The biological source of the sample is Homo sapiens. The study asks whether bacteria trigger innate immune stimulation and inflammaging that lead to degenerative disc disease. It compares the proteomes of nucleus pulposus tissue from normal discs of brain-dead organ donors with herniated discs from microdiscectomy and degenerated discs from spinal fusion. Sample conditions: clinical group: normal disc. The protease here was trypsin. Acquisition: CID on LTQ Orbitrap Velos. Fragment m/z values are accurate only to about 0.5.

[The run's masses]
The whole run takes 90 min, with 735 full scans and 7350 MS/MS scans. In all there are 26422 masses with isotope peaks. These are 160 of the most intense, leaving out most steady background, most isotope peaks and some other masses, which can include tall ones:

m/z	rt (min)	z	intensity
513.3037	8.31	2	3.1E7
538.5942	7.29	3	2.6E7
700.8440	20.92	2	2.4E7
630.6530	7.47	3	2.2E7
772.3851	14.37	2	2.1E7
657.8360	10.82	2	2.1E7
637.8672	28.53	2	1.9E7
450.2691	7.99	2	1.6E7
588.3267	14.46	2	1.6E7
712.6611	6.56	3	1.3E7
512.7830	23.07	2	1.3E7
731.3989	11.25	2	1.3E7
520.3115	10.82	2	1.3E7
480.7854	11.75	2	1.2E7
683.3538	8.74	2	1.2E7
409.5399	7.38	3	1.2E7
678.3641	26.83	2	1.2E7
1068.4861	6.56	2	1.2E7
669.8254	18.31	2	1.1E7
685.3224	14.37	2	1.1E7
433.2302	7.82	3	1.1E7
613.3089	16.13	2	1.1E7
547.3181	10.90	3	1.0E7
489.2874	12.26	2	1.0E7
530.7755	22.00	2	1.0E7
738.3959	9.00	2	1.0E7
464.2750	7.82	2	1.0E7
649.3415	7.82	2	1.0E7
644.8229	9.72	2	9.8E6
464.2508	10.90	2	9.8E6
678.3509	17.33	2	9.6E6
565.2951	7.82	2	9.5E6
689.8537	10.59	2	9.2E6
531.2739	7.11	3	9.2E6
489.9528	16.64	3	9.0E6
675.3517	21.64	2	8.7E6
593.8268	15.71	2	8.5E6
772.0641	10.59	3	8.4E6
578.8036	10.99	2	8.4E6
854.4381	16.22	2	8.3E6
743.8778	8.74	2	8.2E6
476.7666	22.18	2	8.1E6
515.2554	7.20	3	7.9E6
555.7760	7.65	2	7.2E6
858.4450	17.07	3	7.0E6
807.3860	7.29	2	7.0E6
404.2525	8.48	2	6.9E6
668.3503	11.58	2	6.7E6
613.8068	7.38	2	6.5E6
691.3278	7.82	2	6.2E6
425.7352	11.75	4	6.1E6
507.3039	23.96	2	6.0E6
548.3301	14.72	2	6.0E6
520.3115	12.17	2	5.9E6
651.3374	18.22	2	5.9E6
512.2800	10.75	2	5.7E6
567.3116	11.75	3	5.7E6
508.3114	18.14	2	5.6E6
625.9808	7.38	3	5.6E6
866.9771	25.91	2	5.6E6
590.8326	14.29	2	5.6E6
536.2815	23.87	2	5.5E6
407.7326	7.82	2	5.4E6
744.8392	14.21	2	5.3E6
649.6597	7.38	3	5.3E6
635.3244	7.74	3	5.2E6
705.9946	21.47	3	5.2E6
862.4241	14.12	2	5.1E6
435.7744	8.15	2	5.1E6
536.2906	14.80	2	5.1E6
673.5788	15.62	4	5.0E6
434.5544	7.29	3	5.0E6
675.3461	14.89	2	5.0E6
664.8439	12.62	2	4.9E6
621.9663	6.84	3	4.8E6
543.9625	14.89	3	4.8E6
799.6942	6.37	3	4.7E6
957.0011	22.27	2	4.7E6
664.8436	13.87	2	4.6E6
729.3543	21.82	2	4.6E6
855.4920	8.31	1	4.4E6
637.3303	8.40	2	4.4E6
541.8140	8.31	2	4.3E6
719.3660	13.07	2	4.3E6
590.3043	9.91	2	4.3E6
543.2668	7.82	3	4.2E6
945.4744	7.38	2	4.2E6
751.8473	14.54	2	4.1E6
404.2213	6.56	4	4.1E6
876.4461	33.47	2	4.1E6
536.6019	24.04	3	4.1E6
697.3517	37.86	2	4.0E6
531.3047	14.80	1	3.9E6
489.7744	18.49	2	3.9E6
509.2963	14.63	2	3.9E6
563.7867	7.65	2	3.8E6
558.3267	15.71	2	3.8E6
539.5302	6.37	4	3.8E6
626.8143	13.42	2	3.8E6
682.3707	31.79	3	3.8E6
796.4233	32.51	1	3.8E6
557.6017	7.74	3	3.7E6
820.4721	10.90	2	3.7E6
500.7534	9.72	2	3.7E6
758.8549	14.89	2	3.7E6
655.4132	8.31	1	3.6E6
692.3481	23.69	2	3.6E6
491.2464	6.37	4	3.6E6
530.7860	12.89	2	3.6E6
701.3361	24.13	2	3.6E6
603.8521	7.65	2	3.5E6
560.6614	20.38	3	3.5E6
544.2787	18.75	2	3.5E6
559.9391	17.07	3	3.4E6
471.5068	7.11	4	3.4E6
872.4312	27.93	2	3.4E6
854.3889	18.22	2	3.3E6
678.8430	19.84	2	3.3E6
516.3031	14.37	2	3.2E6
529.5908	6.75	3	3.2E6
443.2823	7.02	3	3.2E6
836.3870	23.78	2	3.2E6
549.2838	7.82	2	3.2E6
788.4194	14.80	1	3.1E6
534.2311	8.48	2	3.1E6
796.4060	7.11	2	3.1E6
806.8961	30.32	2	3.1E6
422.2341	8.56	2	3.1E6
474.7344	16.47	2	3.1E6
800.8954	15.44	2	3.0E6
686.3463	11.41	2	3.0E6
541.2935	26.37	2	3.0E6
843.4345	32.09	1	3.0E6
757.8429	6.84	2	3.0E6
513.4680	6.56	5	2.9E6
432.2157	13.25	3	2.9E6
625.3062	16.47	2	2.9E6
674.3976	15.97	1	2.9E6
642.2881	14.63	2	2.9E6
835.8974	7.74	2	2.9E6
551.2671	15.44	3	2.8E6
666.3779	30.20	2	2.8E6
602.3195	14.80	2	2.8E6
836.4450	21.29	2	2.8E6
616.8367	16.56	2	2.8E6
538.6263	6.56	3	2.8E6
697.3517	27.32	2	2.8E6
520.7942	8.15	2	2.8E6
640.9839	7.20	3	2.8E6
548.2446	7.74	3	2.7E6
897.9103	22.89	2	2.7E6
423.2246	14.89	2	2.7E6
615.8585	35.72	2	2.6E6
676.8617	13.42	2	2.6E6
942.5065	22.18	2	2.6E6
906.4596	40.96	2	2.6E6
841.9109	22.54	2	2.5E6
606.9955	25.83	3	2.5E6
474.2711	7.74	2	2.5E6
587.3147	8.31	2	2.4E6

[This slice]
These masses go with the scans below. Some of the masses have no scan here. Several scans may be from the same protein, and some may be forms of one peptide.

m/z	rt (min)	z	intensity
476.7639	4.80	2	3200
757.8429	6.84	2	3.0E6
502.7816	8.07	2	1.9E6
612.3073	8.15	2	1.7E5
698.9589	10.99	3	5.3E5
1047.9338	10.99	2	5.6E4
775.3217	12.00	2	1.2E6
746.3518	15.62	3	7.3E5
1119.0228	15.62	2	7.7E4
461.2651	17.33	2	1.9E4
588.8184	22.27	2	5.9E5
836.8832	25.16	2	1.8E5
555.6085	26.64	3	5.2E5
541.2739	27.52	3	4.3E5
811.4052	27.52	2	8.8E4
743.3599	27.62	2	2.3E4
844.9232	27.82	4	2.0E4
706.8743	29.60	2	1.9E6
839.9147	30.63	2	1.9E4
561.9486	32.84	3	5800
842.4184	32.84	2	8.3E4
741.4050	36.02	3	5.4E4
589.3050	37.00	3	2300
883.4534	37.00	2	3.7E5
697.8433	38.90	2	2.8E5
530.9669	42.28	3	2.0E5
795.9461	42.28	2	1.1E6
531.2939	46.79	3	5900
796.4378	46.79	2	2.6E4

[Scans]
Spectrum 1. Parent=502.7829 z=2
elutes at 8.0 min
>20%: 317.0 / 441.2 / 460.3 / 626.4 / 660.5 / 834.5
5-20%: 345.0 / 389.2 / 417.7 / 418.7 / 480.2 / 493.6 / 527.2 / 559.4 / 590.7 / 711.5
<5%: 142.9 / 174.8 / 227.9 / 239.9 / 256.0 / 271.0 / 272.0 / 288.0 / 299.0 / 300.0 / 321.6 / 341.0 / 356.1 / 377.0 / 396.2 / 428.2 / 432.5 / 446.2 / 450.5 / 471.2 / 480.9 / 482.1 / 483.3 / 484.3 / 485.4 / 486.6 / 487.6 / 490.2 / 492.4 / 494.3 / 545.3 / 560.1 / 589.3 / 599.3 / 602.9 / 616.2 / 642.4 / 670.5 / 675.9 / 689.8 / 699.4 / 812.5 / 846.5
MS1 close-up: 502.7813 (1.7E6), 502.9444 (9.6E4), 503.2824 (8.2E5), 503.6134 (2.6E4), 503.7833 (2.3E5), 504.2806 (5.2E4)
Fragment ions: {"288.0": "y2", "389.2": "y3", "460.3": "y4", "559.4": "y5", "660.5": "y6", "834.5": "y7", "417.7": "y7^2+", "345.0": "b2", "446.2": "b3", "545.3": "b4", "616.2": "b5", "428.2": "b3-H2O", "527.2": "b4-H2O", "317.0": "a2", "493.6": "precursor-H2O^2+"}
Candidates, best first: {"[Carbamidomethyl]-LC[Propionamide]TVATLR": "85%"}
Source protein: Albumin (ALB, P02768)

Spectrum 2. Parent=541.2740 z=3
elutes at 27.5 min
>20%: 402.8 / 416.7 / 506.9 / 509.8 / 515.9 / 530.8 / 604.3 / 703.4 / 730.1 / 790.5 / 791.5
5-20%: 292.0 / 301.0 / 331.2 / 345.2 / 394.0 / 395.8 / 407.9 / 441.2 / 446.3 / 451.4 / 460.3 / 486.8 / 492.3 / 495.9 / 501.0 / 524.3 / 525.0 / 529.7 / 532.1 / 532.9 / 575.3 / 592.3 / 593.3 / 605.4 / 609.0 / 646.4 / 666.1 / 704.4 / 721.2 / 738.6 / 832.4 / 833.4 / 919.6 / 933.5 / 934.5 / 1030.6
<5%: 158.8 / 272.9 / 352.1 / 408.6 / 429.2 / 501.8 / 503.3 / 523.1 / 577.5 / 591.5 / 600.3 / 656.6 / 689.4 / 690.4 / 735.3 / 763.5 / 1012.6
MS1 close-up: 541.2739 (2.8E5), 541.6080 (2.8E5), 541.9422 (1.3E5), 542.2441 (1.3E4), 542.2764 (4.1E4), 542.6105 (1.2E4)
Fragment ions: {"441.2": "y3", "604.3": "y4", "703.4": "y5", "790.5": "y6", "395.8": "y6^2+", "933.5": "y7", "1030.6": "y8", "515.9": "y8^2+", "609.0": "y9^2+", "730.1": "y11^2+", "592.3": "b4", "689.4": "b5", "345.2": "b5^2+", "832.4": "b6", "416.7": "b6^2+", "919.6": "b7", "460.3": "b7^2+", "509.8": "b8^2+", "591.5": "b9^2+", "738.6": "b11^2+", "506.9": "y8-H2O^2+", "575.3": "b4-NH3", "407.9": "b6-H2O^2+", "451.4": "b7-H2O^2+", "501.0": "b8-H2O^2+", "593.3": "b4 isotope", "605.4": "y4 isotope", "704.4": "y5 isotope", "791.5": "y6 isotope", "833.4": "b6 isotope", "934.5": "y7 isotope"}
Candidates, best first: {"YKNWPE[Methyl]SVYFFK": "90%"}
Source protein: Proteoglycan 4 (PRG4, Q92954)

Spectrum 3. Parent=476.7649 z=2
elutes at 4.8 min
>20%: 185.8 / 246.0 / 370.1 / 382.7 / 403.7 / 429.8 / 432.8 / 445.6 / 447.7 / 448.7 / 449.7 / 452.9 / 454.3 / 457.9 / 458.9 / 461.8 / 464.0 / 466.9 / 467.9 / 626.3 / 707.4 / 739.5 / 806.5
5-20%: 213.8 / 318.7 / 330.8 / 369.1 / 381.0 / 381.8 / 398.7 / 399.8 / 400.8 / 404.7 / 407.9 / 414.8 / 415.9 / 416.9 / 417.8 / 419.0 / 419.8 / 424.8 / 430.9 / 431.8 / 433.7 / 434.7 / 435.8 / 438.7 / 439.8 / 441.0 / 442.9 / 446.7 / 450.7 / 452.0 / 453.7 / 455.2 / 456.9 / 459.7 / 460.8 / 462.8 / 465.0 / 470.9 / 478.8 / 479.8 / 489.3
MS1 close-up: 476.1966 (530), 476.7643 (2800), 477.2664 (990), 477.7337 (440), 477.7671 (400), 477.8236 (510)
Fragment ions: {"246.0": "y2", "489.3": "y4", "626.3": "y5", "739.5": "y6", "419.8": "y7^2+", "707.4": "b6", "806.5": "b7"}
Candidates, best first: {"[Carbamidomethyl]-GVLHNEVK": "50%"}
Source protein: Proteoglycan 4 (PRG4, Q92954), if the peptide is right

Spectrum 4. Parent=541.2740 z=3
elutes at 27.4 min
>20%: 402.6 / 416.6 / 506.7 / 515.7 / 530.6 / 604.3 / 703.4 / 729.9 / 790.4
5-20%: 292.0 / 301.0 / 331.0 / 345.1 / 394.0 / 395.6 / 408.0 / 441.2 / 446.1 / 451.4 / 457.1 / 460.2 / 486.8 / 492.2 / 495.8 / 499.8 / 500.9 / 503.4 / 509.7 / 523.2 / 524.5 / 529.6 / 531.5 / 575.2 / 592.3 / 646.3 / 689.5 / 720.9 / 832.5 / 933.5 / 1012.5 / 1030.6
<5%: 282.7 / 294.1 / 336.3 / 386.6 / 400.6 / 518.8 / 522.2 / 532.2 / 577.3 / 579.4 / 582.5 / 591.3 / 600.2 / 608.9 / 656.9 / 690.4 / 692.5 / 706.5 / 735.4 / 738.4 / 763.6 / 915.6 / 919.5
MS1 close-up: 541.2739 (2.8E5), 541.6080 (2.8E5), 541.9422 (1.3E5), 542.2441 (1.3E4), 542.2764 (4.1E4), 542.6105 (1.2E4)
Same precursor as scan 2 and at about the same time. Recurring here: scan 2's y3, y4, y5, y6, y7, y8, y8^2+ and y9^2+.
Fragment ions: {"441.2": "y3", "604.3": "y4", "703.4": "y5", "790.4": "y6", "933.5": "y7", "1030.6": "y8", "515.7": "y8^2+", "608.9": "y9^2+", "592.3": "b4", "689.5": "b5", "832.5": "b6", "416.6": "b6^2+", "919.5": "b7", "460.2": "b7^2+", "509.7": "b8^2+", "591.3": "b9^2+", "738.4": "b11^2+", "1012.5": "y8-H2O", "506.7": "y8-H2O^2+", "720.9": "y11-H2O^2+", "408.0": "b6-H2O^2+", "451.4": "b7-H2O^2+", "500.9": "b8-H2O^2+"}
Candidates, best first: {"YKNWPE[Methyl]SVYFFK": "90%"}
Source protein: Proteoglycan 4 (PRG4, Q92954)

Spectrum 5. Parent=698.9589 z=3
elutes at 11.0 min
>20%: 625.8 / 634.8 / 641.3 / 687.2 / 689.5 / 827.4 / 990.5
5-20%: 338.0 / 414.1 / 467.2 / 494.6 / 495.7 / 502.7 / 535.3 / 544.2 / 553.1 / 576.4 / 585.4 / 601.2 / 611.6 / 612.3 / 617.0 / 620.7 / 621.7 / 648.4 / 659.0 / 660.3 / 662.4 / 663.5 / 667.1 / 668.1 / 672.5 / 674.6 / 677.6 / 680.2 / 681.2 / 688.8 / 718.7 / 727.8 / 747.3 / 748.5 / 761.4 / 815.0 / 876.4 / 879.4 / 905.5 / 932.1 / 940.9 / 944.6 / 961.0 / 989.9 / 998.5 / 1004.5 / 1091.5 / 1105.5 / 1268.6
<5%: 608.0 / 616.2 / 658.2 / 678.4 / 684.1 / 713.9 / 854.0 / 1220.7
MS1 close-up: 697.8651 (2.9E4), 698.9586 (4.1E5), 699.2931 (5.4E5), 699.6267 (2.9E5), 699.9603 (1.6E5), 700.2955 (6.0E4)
Fragment ions: {"467.2": "y3", "641.3": "y4", "827.4": "y5", "990.5": "y6", "495.7": "y6^2+", "1091.5": "y7", "668.1": "y9^2+", "854.0": "y12^2+", "940.9": "y13^2+", "998.5": "y14^2+", "660.3": "b5", "761.4": "b6", "876.4": "b7", "1004.5": "b8", "1105.5": "b9", "553.1": "b9^2+", "1268.6": "b10", "634.8": "b10^2+", "727.8": "b11^2+", "815.0": "b12^2+", "879.4": "b13^2+", "961.0": "b14^2+", "932.1": "y13-H2O^2+", "544.2": "b9-H2O^2+", "625.8": "b10-H2O^2+", "718.7": "y10^2+ or b11-H2O^2+"}
Candidates, best first: {"VDC[Propionamide]RN[Deamidated]TDQTYWC[Propionamide]EYR": "85%"}
Source protein: Fibroblast growth factor-binding protein 2 (FGFBP2, Q9BYJ0)

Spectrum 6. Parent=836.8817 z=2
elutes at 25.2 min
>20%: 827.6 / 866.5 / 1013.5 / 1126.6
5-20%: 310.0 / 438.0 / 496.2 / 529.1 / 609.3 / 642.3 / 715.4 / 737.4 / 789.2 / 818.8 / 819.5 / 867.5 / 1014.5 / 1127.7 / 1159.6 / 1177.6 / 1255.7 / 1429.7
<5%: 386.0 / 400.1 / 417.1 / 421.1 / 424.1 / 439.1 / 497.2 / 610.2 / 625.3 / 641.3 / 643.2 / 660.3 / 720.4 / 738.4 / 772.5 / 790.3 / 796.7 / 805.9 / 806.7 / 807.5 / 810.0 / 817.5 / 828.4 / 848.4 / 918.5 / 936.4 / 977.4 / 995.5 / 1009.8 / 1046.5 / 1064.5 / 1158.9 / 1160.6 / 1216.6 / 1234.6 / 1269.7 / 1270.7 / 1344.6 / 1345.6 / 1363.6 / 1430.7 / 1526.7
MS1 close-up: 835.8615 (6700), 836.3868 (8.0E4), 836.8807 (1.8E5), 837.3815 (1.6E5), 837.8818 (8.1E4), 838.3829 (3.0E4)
Fragment ions: {"496.2": "y4", "609.3": "y5", "737.4": "y6", "866.5": "y7", "1013.5": "y8", "1126.6": "y9", "1255.7": "y10", "1429.7": "y11", "715.4": "y11^2+", "772.5": "y12^2+", "660.3": "b5", "807.5": "b6", "936.4": "b7", "1064.5": "b8", "1177.6": "b9", "1234.6": "b10", "1363.6": "b11", "720.4": "y6-NH3", "848.4": "y7-H2O", "995.5": "y8-H2O", "400.1": "b3-H2O", "529.1": "b4-H2O", "642.3": "b5-H2O", "789.2": "b6-H2O", "918.5": "b7-H2O", "1046.5": "b8-H2O", "1159.6": "b9-H2O", "1216.6": "b10-H2O", "1345.6": "b11-H2O", "827.6": "precursor-H2O^2+", "497.2": "y4 isotope", "610.2": "y5 isotope", "738.4": "y6 isotope", "867.5": "y7 isotope", "1014.5": "y8 isotope", "1127.7": "y9 isotope", "1430.7": "y11 isotope"}
Candidates, best first: {"Q[Deamidated]NC[Propionamide]ELFEQLGEYK": "95%"}
Source protein: Albumin (ALB, P02768)

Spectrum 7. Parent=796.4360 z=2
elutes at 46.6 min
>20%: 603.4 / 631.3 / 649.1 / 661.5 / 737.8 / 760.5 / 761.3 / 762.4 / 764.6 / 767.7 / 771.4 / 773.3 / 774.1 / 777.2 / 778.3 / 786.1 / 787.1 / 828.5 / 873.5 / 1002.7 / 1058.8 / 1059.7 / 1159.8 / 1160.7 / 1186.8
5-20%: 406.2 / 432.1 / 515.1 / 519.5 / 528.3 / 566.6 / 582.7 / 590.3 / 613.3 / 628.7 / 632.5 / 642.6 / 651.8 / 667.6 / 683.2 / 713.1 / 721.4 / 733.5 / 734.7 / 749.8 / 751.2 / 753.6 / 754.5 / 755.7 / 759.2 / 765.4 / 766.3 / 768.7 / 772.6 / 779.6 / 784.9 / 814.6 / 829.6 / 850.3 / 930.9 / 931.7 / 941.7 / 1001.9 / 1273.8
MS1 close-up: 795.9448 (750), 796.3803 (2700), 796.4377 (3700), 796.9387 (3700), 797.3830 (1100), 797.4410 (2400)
Fragment ions: {"406.2": "y4", "519.5": "y5", "661.5": "y7", "760.5": "y8", "873.5": "y9", "1002.7": "y10", "1059.7": "y11", "1160.7": "y12", "1273.8": "y13", "590.3": "b7", "931.7": "b10", "1186.8": "b13", "814.6": "b9-H2O", "761.3": "y8 isotope"}
Candidates, best first: {"GFGGLTGQ[Deamidated]IVAALSTAK": "95%"}
Source protein: Proteoglycan 4 (PRG4, Q92954)

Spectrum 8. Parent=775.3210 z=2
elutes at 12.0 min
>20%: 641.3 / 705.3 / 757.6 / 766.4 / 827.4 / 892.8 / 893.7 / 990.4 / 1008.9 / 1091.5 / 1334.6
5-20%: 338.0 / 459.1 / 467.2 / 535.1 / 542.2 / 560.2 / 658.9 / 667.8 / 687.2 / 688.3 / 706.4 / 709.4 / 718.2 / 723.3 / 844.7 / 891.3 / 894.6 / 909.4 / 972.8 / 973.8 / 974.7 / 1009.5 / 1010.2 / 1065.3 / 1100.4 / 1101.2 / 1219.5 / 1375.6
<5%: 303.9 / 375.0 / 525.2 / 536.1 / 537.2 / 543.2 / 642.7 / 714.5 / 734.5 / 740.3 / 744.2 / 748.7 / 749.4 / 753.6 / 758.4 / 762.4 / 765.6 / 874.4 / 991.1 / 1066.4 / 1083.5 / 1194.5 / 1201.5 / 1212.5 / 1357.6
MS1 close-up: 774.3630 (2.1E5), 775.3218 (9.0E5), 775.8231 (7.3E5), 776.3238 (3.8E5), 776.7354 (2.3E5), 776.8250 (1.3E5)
Compared with scan 5, the neutral mass is about 545.23 Da lighter. Shared peaks include that scan's y3, y4, y5, y6, y7 and y9^2+. Moved by the same mass: scan 5's b8 to 459.1 (b4 here), b9 to 560.2 (b5 here), b10 to 723.3 (b6 here).
Fragment ions: {"338.0": "y2", "467.2": "y3", "641.3": "y4", "827.4": "y5", "990.4": "y6", "1091.5": "y7", "1219.5": "y8", "1334.6": "y9", "667.8": "y9^2+", "459.1": "b4", "560.2": "b5", "723.3": "b6", "909.4": "b7", "1083.5": "b8", "1212.5": "b9", "1375.6": "b10", "1201.5": "y8-H2O", "658.9": "y9-H2O^2+", "542.2": "b5-H2O", "705.3": "b6-H2O", "891.3": "b7-H2O", "1065.3": "b8-H2O", "1194.5": "b9-H2O", "1357.6": "b10-H2O", "766.4": "precursor-H2O^2+", "706.4": "b6-H2O isotope"}
Candidates, best first: {"NTDQTYWC[Propionamide]EYR": "99%"}
Source protein: Fibroblast growth factor-binding protein 2 (FGFBP2, Q9BYJ0)

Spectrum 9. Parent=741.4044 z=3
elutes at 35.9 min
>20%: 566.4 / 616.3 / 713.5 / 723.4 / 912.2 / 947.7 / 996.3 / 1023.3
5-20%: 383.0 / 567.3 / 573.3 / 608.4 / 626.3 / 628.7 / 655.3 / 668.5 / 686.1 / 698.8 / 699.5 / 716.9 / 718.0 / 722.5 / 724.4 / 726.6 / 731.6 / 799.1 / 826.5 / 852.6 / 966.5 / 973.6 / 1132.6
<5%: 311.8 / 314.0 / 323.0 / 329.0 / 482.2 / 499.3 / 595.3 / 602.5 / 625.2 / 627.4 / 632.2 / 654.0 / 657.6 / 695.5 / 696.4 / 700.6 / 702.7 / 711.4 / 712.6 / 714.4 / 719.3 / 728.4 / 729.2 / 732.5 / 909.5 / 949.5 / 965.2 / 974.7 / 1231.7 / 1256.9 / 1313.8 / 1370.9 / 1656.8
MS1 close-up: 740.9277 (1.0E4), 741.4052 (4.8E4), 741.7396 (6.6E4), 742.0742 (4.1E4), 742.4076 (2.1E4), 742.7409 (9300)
Fragment ions: {"566.4": "y5", "713.5": "y6", "826.5": "y7", "973.6": "y8", "1313.8": "y12", "657.6": "y12^2+", "1370.9": "y13", "686.1": "y13^2+", "799.1": "y15^2+", "912.2": "y17^2+", "608.4": "y17^3+", "947.7": "y18^2+", "996.3": "y19^2+", "626.3": "b5", "852.6": "b7", "909.5": "b8", "966.5": "b9", "1656.8": "b15", "695.5": "y6-H2O", "1132.6": "b11-H2O", "1231.7": "b12-H2O", "616.3": "b12-H2O^2+", "711.4": "a6", "567.3": "y5 isotope", "714.4": "y6 isotope", "974.7": "y8 isotope"}
Candidates, best first: {"[Carbamidomethyl]-C[Propionamide]PAPELLGGPSVFLFPPKPK": "85%"}
Source protein: Immunoglobulin gamma-1 heavy chain (P0DOX5) (or a close relative)

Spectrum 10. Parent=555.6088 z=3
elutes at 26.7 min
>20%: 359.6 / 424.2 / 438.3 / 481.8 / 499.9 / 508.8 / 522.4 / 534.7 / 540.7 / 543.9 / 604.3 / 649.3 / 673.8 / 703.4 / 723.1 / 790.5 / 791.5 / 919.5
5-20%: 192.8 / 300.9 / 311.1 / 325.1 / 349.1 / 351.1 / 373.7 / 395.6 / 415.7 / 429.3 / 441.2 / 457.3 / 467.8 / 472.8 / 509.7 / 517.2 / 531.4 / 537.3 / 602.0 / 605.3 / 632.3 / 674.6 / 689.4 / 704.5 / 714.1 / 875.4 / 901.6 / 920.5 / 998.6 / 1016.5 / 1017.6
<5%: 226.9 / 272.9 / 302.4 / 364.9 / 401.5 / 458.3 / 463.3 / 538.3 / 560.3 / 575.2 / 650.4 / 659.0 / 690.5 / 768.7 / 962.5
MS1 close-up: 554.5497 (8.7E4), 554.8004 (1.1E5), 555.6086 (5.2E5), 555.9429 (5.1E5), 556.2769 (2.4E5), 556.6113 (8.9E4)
Relative to scan 2, this peptide measures about 43.00 Da heavier. Recurring here: that scan's y3, y4, y5 and y6. Moved by the same mass, divided by the ion's charge: scan 2's b6 to 875.4, b6^2+ to 438.3, b7 to 962.5, b7^2+ to 481.8, b8^2+ to 531.4.
Fragment ions: {"441.2": "y3", "604.3": "y4", "703.4": "y5", "790.5": "y6", "919.5": "y7", "1016.5": "y8", "508.8": "y8^2+", "602.0": "y9^2+", "659.0": "y10^2+", "723.1": "y11^2+", "349.1": "b2", "463.3": "b3", "649.3": "b4", "373.7": "b5^2+", "875.4": "b6", "438.3": "b6^2+", "962.5": "b7", "481.8": "b7^2+", "531.4": "b8^2+", "424.2": "y3-NH3", "998.6": "y8-H2O", "499.9": "y8-H2O^2+", "714.1": "y11-H2O^2+", "632.3": "b4-NH3", "429.3": "b6-H2O^2+", "472.8": "b7-H2O^2+", "522.4": "b8-H2O^2+", "605.3": "y4 isotope", "650.4": "b4 isotope", "704.5": "y5 isotope", "791.5": "y6 isotope", "920.5": "y7 isotope", "1017.6": "y8 isotope"}
Candidates, best first: {"[Carbamidomethyl]-YKNWPESVYFFK": "80%"}
Source protein: Proteoglycan 4 (PRG4, Q92954), if the peptide is right

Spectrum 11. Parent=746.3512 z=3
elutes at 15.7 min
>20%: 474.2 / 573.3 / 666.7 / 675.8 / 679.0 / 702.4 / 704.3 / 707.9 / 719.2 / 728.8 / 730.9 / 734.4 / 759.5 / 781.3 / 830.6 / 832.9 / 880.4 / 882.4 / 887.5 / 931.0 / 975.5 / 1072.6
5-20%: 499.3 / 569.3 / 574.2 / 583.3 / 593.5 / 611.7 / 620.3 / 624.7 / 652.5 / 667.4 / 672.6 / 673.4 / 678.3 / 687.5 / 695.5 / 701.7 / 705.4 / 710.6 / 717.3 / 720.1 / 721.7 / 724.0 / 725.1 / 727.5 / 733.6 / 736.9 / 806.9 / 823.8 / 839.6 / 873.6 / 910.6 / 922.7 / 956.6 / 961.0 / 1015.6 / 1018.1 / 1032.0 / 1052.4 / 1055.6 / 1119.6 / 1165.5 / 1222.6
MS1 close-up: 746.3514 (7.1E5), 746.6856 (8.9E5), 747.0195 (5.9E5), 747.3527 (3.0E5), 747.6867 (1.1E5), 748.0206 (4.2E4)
Fragment ions: {"474.2": "y3", "573.3": "y4", "702.4": "y5", "759.5": "y6", "830.6": "y7", "887.5": "y8", "1015.6": "y9", "1072.6": "y10", "593.5": "y11^2+", "728.8": "y14^2+", "806.9": "y15^2+", "880.4": "y16^2+", "931.0": "y17^2+", "1018.1": "y18^2+", "781.3": "b6", "1052.4": "b9", "1165.5": "b10", "583.3": "b10^2+", "1222.6": "b11", "675.8": "b12^2+", "704.3": "b13^2+", "832.9": "b16^2+", "882.4": "b17^2+", "975.5": "b18^2+", "1032.0": "b19^2+", "695.5": "b13-H2O^2+", "730.9": "b14-H2O^2+", "873.6": "b17-H2O^2+", "574.2": "y4 isotope"}
Candidates, best first: {"DSC[Propionamide]TM[Oxidation]RPSSLGQGAGEVWLR": "99%"}
Source protein: Fibroblast growth factor-binding protein 2 (FGFBP2, Q9BYJ0)

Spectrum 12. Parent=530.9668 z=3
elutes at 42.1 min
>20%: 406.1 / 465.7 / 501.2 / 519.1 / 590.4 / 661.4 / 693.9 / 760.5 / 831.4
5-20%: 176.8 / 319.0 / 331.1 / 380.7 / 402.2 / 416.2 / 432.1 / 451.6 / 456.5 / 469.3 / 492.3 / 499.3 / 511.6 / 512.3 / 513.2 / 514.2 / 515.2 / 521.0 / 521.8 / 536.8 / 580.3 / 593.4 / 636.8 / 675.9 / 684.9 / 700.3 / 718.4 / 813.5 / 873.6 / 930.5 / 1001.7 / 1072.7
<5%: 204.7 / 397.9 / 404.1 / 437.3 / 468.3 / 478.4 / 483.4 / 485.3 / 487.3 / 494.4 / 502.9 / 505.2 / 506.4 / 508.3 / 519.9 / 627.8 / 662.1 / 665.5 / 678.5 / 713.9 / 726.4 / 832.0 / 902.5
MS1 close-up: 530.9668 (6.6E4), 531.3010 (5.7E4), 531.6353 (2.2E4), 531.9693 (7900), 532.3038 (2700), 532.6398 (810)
Compared with scan 7, the neutral mass is about 0.98 Da lighter. Recurring here: that scan's y4, y5, y7, y8 and y9.
Fragment ions: {"406.1": "y4", "519.1": "y5", "590.4": "y6", "661.4": "y7", "760.5": "y8", "380.7": "y8^2+", "873.6": "y9", "437.3": "y9^2+", "580.3": "y12^2+", "665.5": "y14^2+", "693.9": "y15^2+", "432.1": "b5", "718.4": "b8", "831.4": "b9", "416.2": "b9^2+", "930.5": "b10", "465.7": "b10^2+", "1072.7": "b12", "536.8": "b12^2+", "593.4": "b13^2+", "521.0": "y11-H2O^2+", "684.9": "y15-H2O^2+", "515.2": "b6-H2O", "700.3": "b8-H2O", "813.5": "b9-H2O", "713.9": "b16-H2O^2+", "319.0": "b4 or y3", "636.8": "b14^2+ or y13^2+", "519.9": "y5 isotope"}
Candidates, best first: {"GFGGLTGQIVAALSTAK": "99%"}
Source protein: Proteoglycan 4 (PRG4, Q92954)

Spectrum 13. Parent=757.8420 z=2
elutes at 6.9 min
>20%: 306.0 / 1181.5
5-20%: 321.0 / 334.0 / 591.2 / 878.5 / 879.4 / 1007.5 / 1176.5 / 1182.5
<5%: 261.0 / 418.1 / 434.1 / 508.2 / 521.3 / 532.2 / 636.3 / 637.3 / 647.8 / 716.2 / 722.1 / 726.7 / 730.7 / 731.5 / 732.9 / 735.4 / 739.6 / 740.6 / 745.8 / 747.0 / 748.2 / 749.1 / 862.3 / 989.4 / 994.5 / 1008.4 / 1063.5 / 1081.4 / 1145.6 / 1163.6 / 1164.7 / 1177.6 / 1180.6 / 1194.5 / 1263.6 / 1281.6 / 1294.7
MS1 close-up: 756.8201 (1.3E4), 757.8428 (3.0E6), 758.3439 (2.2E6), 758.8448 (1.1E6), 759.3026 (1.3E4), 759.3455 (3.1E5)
Fragment ions: {"321.0": "y3", "521.3": "y5", "636.3": "y6", "878.5": "y8", "1007.5": "y9", "1181.5": "y10", "591.2": "y10^2+", "1294.7": "y11", "334.0": "b2", "508.2": "b3", "637.3": "b4", "879.4": "b6", "994.5": "b7", "1081.4": "b8", "1194.5": "b9", "1163.6": "y10-H2O", "1176.5": "b9-H2O", "749.1": "precursor-H2O^2+", "1008.4": "y9 isotope", "1177.6": "b9-H2O isotope", "1182.5": "y10 isotope"}
Candidates, best first: {"[Carbamidomethyl]-YIC[Propionamide]ENQDSISSK": "75%"}
Source protein: Albumin (ALB, P02768), if the peptide is right

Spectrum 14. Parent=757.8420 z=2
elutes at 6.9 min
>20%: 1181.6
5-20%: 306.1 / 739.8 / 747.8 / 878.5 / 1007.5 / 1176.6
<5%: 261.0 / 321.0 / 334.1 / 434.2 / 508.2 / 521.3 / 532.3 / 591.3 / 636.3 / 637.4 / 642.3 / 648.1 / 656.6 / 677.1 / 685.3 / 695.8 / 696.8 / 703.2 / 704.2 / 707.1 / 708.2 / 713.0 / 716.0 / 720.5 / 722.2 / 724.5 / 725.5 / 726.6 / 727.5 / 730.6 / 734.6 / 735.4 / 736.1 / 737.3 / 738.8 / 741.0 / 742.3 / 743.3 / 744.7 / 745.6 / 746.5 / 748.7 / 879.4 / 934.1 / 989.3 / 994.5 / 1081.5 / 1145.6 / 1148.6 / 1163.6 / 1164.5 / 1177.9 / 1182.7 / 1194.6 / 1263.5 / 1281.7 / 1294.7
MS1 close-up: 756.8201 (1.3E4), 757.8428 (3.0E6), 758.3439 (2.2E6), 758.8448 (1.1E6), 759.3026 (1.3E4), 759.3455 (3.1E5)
Fragment ions: {"434.2": "y4", "521.3": "y5", "636.3": "y6", "878.5": "y8", "1007.5": "y9", "1181.6": "y10", "591.3": "y10^2+", "334.1": "b2", "508.2": "b3", "879.4": "b6", "994.5": "b7", "1081.5": "b8", "1194.6": "b9", "1163.6": "y10-H2O", "1164.5": "y10-NH3", "1176.6": "b9-H2O", "306.1": "a2", "1182.7": "y10 isotope"}
Candidates, best first: {"[Carbamidomethyl]-YIC[Propionamide]ENQDSISSK": "80%"}
Source protein: Albumin (ALB, P02768), if the peptide is right

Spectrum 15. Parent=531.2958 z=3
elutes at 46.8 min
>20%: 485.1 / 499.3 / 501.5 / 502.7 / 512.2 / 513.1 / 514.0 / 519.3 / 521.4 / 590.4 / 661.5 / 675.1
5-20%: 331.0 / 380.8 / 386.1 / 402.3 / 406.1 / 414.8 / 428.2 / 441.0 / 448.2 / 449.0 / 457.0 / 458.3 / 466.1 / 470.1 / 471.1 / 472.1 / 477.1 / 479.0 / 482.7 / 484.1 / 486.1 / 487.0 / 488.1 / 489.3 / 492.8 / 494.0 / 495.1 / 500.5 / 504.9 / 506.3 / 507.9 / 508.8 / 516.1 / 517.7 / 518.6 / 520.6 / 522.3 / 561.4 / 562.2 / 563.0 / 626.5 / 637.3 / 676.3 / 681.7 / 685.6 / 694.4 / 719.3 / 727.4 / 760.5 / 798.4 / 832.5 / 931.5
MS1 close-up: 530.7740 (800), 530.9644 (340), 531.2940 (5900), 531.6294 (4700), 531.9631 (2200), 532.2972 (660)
The same neutral mass as scan 7, in a different charge state and at about the same time. The peaks in common include that scan's b10, y4, y5, y7 and y8.
Fragment ions: {"406.1": "y4", "519.3": "y5", "661.5": "y7", "760.5": "y8", "380.8": "y8^2+", "694.4": "y15^2+", "719.3": "b8", "832.5": "b9", "931.5": "b10", "521.4": "y11-H2O^2+", "492.8": "b11-H2O^2+ or y10-H2O^2+", "501.5": "y10^2+ or b11^2+", "590.4": "y6 or b7", "637.3": "y13^2+ or b14^2+"}
Candidates, best first: {"GFGGLTGQ[Deamidated]IVAALSTAK": "90%"}
Source protein: Proteoglycan 4 (PRG4, Q92954)

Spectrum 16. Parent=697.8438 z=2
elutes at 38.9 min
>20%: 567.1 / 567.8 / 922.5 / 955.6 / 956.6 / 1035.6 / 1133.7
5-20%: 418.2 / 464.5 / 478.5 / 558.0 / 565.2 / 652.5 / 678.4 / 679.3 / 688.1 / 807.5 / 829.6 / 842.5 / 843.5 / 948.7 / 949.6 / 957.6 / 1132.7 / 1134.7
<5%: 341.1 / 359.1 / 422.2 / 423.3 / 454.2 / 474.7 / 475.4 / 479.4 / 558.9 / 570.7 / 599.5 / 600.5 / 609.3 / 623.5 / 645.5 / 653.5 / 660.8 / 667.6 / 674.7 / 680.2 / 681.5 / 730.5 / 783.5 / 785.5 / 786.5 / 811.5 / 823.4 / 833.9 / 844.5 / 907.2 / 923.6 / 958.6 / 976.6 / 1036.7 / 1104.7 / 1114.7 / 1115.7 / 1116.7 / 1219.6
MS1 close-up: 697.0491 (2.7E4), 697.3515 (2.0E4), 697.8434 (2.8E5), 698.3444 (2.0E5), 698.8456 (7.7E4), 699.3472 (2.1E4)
Fragment ions: {"418.2": "y3", "565.2": "y4", "678.4": "y5", "807.5": "y6", "922.5": "y7", "1035.6": "y8", "829.6": "b8", "976.6": "b9", "1104.7": "b10", "1219.6": "b11", "454.2": "b5-H2O", "811.5": "b8-H2O", "923.6": "y7 isotope", "1036.7": "y8 isotope"}
Candidates, best first: {"ASSIIDELFQDR selected as M+1": "90%"}
Source protein: Clusterin (CLU, P10909)

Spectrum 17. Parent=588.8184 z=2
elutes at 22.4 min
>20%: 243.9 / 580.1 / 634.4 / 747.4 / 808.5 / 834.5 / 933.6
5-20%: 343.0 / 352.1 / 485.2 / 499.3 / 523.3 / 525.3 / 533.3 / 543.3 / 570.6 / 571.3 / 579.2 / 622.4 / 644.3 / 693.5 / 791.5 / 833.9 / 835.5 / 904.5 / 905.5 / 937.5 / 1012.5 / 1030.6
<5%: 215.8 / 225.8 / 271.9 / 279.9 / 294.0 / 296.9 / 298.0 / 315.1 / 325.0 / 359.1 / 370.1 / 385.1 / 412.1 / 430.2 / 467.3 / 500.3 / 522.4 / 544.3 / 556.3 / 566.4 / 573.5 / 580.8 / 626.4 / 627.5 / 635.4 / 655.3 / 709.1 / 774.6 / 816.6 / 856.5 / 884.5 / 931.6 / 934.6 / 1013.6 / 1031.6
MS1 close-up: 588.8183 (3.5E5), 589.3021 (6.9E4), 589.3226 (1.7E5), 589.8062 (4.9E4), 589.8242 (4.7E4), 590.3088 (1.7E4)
Fragment ions: {"533.3": "y4", "634.4": "y5", "747.4": "y6", "834.5": "y7", "933.6": "y8", "467.3": "y8^2+", "343.0": "b3", "430.2": "b4", "543.3": "b5", "644.3": "b6", "931.6": "b8", "1030.6": "b9", "412.1": "b4-H2O", "525.3": "b5-H2O", "626.4": "b6-H2O", "1012.5": "b9-H2O", "315.1": "a3", "580.1": "precursor-H2O^2+", "635.4": "y5 isotope", "835.5": "y7 isotope", "934.6": "y8 isotope", "1031.6": "b9 isotope"}
Candidates, best first: {"N[Deamidated]QVSLTC[Propionamide]LVK": "75%", "NQ[Deamidated]VSLTC[Propionamide]LVK": "25%"}
Source protein: Immunoglobulin gamma-1 heavy chain (P0DOX5) (or a close relative)

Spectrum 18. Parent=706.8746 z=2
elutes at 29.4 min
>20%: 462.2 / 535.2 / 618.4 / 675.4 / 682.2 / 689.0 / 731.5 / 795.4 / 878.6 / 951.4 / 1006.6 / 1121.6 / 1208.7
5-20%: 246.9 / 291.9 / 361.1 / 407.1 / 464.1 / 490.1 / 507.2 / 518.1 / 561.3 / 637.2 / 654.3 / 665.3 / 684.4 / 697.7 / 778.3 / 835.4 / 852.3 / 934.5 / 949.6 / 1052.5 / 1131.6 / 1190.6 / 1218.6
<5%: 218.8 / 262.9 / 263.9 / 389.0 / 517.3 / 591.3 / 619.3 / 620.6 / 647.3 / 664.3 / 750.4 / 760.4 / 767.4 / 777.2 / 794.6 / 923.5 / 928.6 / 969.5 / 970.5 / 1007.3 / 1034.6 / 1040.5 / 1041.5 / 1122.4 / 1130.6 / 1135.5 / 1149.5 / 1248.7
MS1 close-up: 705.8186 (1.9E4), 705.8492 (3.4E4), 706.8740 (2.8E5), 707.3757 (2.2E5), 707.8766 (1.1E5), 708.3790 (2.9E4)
Fragment ions: {"361.1": "y3", "462.2": "y4", "561.3": "y5", "618.4": "y6", "731.5": "y7", "878.6": "y8", "949.6": "y9", "1006.6": "y10", "1121.6": "y11", "1208.7": "y12", "291.9": "b2", "407.1": "b3", "464.1": "b4", "535.2": "b5", "682.2": "b6", "795.4": "b7", "852.3": "b8", "951.4": "b9", "1052.5": "b10", "1190.6": "y12-H2O", "517.3": "b5-H2O", "518.1": "b5-NH3", "664.3": "b6-H2O", "665.3": "b6-NH3", "778.3": "b7-NH3", "1034.6": "b10-H2O", "1135.5": "b11-H2O", "1248.7": "b12-H2O", "507.2": "a5", "654.3": "a6", "923.5": "a9", "697.7": "precursor-H2O^2+", "619.3": "y6 isotope"}
Candidates, best first: {"[Carbamidomethyl]-FSDGAFLGVTTLK": "65%"}
Source protein: Chondroadherin (CHAD, O15335), if the peptide is right

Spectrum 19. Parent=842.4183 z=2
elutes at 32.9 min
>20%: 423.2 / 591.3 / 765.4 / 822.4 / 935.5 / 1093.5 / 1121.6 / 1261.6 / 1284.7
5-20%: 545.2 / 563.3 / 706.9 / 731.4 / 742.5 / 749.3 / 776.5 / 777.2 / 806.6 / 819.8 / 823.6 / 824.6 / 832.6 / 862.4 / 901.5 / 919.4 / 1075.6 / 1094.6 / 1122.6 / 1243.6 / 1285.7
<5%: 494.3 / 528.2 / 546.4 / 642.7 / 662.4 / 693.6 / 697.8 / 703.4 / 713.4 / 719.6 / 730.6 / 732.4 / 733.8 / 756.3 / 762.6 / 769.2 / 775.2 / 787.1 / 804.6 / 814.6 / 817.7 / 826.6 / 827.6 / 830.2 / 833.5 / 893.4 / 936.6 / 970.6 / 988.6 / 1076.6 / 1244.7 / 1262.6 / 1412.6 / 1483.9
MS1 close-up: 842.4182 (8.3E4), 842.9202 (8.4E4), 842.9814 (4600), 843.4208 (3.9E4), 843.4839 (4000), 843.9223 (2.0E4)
Fragment ions: {"423.2": "y4", "494.3": "y5", "591.3": "y6", "765.4": "y7", "822.4": "y8", "935.5": "y9", "1121.6": "y10", "1284.7": "y11", "1412.6": "y12", "706.9": "y12^2+", "1483.9": "y13", "742.5": "y13^2+", "563.3": "b5", "749.3": "b6", "862.4": "b7", "919.4": "b8", "1093.5": "b9", "1261.6": "b11", "545.2": "b5-H2O", "731.4": "b6-H2O", "901.5": "b8-H2O", "1075.6": "b9-H2O", "1243.6": "b11-H2O", "936.6": "y9 isotope", "1094.6": "b9 isotope", "1122.6": "y10 isotope", "1262.6": "b11 isotope", "1285.7": "y11 isotope"}
Candidates, best first: {"SIAQYWLGC[Propionamide]PAPGHL": "99%"}
Source protein: Vitronectin (VTN, P04004)

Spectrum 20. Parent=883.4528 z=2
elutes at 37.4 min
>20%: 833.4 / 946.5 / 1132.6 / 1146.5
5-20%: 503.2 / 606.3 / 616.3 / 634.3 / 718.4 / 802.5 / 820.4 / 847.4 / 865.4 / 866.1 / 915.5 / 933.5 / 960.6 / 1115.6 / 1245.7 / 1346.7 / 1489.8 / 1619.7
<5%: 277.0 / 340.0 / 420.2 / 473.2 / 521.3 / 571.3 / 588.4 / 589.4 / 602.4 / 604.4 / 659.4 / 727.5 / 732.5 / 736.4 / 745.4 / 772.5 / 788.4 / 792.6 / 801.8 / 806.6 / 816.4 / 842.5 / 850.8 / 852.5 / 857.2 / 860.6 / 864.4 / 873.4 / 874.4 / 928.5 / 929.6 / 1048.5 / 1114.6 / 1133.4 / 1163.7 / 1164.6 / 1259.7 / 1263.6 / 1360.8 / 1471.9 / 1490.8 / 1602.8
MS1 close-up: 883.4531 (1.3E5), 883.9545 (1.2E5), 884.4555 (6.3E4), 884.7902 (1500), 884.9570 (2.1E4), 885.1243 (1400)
Fragment ions: {"604.4": "y5", "718.4": "y6", "833.4": "y7", "946.5": "y8", "1132.6": "y9", "1245.7": "y10", "1346.7": "y11", "1489.8": "y12", "745.4": "y12^2+", "801.8": "y13^2+", "277.0": "b2", "420.2": "b3", "521.3": "b4", "634.3": "b5", "820.4": "b6", "933.5": "b7", "1048.5": "b8", "1263.6": "b10", "1490.8": "b12", "1619.7": "b13", "816.4": "y7-NH3", "928.5": "y8-H2O", "1114.6": "y9-H2O", "1115.6": "y9-NH3", "1471.9": "y12-H2O", "736.4": "y12-H2O^2+", "616.3": "b5-H2O", "802.5": "b6-H2O", "915.5": "b7-H2O", "606.3": "a5", "1133.4": "y9 isotope"}
Candidates, best first: {"YLE[Methyl]TLWLDNTNLEK": "90%"}
Source protein: Chondroadherin (CHAD, O15335)

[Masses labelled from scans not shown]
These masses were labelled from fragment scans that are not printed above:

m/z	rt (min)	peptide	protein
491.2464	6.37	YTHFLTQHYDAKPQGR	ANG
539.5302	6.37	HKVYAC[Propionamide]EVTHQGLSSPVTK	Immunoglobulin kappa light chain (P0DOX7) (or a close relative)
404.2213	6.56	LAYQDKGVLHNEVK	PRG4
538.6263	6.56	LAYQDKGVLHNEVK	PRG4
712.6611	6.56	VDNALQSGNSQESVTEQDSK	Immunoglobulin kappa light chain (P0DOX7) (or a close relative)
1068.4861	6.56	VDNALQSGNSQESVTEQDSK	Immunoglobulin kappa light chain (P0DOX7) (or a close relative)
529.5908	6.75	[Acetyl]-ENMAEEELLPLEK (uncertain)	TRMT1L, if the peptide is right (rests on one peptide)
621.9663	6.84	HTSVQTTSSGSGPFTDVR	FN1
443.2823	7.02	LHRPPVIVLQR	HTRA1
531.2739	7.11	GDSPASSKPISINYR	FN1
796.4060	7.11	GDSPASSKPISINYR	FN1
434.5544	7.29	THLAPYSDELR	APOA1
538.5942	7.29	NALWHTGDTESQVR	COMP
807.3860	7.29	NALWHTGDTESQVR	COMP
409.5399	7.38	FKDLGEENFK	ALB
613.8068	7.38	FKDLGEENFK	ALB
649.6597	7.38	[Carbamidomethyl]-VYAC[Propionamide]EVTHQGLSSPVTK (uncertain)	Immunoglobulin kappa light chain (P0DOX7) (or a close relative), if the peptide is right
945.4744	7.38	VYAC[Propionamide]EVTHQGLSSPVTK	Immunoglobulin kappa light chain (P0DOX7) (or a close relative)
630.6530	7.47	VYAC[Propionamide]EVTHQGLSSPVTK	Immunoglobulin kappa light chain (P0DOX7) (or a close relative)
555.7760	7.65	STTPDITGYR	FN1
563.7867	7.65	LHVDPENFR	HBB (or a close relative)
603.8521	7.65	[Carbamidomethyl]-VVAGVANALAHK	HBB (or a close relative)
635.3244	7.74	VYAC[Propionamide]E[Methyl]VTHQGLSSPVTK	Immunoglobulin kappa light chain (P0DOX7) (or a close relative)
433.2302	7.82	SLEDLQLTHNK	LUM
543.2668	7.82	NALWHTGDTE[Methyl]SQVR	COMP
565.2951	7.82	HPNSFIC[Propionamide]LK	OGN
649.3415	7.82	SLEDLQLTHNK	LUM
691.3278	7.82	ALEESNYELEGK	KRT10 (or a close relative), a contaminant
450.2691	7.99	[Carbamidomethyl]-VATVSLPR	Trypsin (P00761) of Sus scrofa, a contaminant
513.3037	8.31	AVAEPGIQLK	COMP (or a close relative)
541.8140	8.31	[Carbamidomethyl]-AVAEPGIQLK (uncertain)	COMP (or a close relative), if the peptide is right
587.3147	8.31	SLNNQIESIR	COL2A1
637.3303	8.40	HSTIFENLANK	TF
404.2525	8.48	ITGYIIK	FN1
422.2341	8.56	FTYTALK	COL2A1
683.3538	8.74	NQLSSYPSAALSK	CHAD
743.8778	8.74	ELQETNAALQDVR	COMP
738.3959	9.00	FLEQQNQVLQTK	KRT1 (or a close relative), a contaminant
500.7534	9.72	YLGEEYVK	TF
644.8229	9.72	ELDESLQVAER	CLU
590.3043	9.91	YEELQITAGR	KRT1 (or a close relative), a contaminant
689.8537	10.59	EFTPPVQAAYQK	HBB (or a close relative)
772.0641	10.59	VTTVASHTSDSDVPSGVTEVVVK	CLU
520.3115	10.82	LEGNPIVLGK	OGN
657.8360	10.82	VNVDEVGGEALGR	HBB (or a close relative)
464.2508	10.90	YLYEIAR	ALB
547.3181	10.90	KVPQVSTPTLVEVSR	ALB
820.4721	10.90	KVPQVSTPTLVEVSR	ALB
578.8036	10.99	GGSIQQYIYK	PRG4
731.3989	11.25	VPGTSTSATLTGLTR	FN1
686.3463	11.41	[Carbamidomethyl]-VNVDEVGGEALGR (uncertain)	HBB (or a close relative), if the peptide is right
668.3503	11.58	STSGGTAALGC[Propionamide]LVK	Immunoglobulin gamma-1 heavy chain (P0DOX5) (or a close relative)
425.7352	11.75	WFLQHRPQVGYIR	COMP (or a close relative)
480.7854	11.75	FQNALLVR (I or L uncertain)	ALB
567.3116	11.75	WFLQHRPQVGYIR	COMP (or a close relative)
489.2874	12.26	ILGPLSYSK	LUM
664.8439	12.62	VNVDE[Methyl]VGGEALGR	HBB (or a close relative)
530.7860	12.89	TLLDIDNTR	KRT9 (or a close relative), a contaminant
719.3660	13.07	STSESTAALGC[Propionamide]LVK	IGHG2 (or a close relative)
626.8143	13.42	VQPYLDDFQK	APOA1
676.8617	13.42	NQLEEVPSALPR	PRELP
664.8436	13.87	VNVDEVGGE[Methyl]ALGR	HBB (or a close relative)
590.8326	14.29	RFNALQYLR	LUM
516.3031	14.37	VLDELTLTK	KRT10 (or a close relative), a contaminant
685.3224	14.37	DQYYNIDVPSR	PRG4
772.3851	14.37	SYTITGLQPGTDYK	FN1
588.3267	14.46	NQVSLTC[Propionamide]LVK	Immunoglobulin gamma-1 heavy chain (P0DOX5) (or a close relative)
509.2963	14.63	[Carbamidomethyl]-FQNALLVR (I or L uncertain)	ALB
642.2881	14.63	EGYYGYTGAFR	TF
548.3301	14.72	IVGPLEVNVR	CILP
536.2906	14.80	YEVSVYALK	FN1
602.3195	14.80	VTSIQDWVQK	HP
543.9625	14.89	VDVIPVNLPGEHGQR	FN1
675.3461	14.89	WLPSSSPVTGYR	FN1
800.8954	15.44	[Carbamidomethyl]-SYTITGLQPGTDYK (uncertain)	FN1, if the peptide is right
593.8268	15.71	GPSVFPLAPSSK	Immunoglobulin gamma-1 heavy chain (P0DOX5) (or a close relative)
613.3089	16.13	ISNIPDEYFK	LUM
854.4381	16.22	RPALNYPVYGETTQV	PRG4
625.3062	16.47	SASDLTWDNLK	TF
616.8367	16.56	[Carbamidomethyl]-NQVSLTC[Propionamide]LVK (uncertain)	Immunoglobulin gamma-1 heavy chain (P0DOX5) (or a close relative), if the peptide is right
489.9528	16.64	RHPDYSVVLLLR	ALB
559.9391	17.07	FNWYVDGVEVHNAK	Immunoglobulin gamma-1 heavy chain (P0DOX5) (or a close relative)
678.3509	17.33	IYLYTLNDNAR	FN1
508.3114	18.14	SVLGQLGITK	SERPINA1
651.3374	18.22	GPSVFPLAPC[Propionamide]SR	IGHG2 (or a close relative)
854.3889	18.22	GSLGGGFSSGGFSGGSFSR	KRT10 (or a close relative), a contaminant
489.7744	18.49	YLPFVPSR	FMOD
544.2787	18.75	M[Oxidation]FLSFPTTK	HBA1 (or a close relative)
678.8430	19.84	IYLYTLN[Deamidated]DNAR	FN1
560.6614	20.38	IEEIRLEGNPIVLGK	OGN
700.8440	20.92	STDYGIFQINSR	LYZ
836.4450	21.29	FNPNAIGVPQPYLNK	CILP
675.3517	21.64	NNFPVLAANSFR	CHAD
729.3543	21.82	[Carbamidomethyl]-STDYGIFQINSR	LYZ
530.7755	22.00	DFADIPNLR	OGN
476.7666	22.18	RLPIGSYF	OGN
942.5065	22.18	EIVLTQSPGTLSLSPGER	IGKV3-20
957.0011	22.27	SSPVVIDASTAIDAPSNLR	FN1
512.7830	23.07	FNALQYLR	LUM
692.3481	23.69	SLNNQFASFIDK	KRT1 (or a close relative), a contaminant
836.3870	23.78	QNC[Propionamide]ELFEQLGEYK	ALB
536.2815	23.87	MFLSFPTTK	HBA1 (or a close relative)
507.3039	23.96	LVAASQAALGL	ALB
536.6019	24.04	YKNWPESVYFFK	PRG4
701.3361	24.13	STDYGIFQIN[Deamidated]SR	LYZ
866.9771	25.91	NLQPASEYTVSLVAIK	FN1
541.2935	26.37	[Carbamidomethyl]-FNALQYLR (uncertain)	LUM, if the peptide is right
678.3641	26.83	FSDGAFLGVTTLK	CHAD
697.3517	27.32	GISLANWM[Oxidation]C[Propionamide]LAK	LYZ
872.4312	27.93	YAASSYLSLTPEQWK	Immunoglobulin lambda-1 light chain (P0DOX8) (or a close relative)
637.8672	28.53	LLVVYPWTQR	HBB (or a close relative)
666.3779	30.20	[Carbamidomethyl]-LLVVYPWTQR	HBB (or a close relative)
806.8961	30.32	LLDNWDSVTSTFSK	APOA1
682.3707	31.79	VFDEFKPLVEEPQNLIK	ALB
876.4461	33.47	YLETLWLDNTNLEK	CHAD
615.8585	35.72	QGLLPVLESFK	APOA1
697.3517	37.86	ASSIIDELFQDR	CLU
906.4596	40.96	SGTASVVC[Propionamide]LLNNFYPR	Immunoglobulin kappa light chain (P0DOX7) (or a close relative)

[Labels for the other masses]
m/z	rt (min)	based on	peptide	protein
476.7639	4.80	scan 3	[Carbamidomethyl]-GVLHNEVK (uncertain)	PRG4, if the peptide is right
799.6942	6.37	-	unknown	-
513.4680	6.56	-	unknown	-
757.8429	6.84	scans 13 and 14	[Carbamidomethyl]-YIC[Propionamide]ENQDSISSK (uncertain)	ALB, if the peptide is right
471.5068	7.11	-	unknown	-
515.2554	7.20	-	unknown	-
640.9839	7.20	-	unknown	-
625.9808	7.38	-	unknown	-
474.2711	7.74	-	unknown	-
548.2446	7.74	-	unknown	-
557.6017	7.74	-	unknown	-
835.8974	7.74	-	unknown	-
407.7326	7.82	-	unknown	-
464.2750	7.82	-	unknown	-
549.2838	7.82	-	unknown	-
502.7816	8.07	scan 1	[Carbamidomethyl]-LC[Propionamide]TVATLR	ALB
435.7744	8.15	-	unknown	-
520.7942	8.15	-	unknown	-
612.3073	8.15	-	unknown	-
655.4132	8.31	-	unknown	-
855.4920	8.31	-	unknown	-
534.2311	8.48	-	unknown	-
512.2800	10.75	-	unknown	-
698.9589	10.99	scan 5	VDC[Propionamide]RN[Deamidated]TDQTYWC[Propionamide]EYR	FGFBP2
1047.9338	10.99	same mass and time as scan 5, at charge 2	VDC[Propionamide]RN[Deamidated]TDQTYWC[Propionamide]EYR	FGFBP2
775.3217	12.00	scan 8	NTDQTYWC[Propionamide]EYR	FGFBP2
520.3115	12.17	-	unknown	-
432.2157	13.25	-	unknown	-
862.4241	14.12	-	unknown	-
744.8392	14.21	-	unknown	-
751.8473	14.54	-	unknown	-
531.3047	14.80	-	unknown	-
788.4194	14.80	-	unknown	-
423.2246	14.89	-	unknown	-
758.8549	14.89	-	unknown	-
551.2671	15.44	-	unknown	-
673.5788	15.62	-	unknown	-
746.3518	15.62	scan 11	DSC[Propionamide]TM[Oxidation]RPSSLGQGAGEVWLR	FGFBP2
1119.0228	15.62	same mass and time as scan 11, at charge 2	DSC[Propionamide]TM[Oxidation]RPSSLGQGAGEVWLR	FGFBP2
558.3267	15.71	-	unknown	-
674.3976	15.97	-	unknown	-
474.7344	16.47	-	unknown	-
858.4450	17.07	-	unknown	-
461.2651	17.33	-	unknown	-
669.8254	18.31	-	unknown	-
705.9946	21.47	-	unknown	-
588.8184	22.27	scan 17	N[Deamidated]QVSLTC[Propionamide]LVK (site uncertain)	Immunoglobulin gamma-1 heavy chain (P0DOX5) (or a close relative)
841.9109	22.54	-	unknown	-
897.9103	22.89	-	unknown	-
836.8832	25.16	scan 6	Q[Deamidated]NC[Propionamide]ELFEQLGEYK	ALB
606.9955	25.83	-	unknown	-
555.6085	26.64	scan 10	[Carbamidomethyl]-YKNWPESVYFFK (uncertain)	PRG4, if the peptide is right
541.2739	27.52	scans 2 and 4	YKNWPE[Methyl]SVYFFK	PRG4
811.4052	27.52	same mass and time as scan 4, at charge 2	YKNWPE[Methyl]SVYFFK	PRG4
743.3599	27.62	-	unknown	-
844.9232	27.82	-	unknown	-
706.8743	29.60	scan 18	[Carbamidomethyl]-FSDGAFLGVTTLK (uncertain)	CHAD, if the peptide is right
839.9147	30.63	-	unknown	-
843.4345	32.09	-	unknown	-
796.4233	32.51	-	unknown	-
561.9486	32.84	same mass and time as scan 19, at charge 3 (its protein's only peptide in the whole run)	SIAQYWLGC[Propionamide]PAPGHL	VTN (rests on one peptide)
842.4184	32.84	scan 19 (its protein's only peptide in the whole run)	SIAQYWLGC[Propionamide]PAPGHL	VTN (rests on one peptide)
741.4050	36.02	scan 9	[Carbamidomethyl]-C[Propionamide]PAPELLGGPSVFLFPPKPK	Immunoglobulin gamma-1 heavy chain (P0DOX5) (or a close relative)
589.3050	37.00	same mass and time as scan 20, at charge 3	YLE[Methyl]TLWLDNTNLEK	CHAD
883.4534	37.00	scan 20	YLE[Methyl]TLWLDNTNLEK	CHAD
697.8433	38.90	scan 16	ASSIIDELFQDR selected as M+1	CLU
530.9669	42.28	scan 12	GFGGLTGQIVAALSTAK	PRG4
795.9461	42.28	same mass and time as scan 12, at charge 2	GFGGLTGQIVAALSTAK	PRG4
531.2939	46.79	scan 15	GFGGLTGQ[Deamidated]IVAALSTAK	PRG4
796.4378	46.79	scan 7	GFGGLTGQ[Deamidated]IVAALSTAK	PRG4

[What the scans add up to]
- Scans 1 and 6: 2 peptides of Albumin (ALB, P02768). These scans cover residues 98-105 and 414-426 of its 609 residues. Scans 13 and 14 may belong here too.
- Scans 2, 4, 7, 12 and 15: 2 peptides of Proteoglycan 4 (PRG4, Q92954). These scans cover residues 1235-1263 of its 1404 residues. Scans 3 and 10 may belong here too.
- Scans 5, 8 and 11: 3 peptides of Fibroblast growth factor-binding protein 2 (FGFBP2, Q9BYJ0). These scans cover residues 41-75 of its 223 residues.
- Scans 9 and 17: 2 peptides of Immunoglobulin gamma-1 heavy chain (P0DOX5). These scans cover residues 231-250 and 363-372 of its 449 residues. Each could also come from a close relative.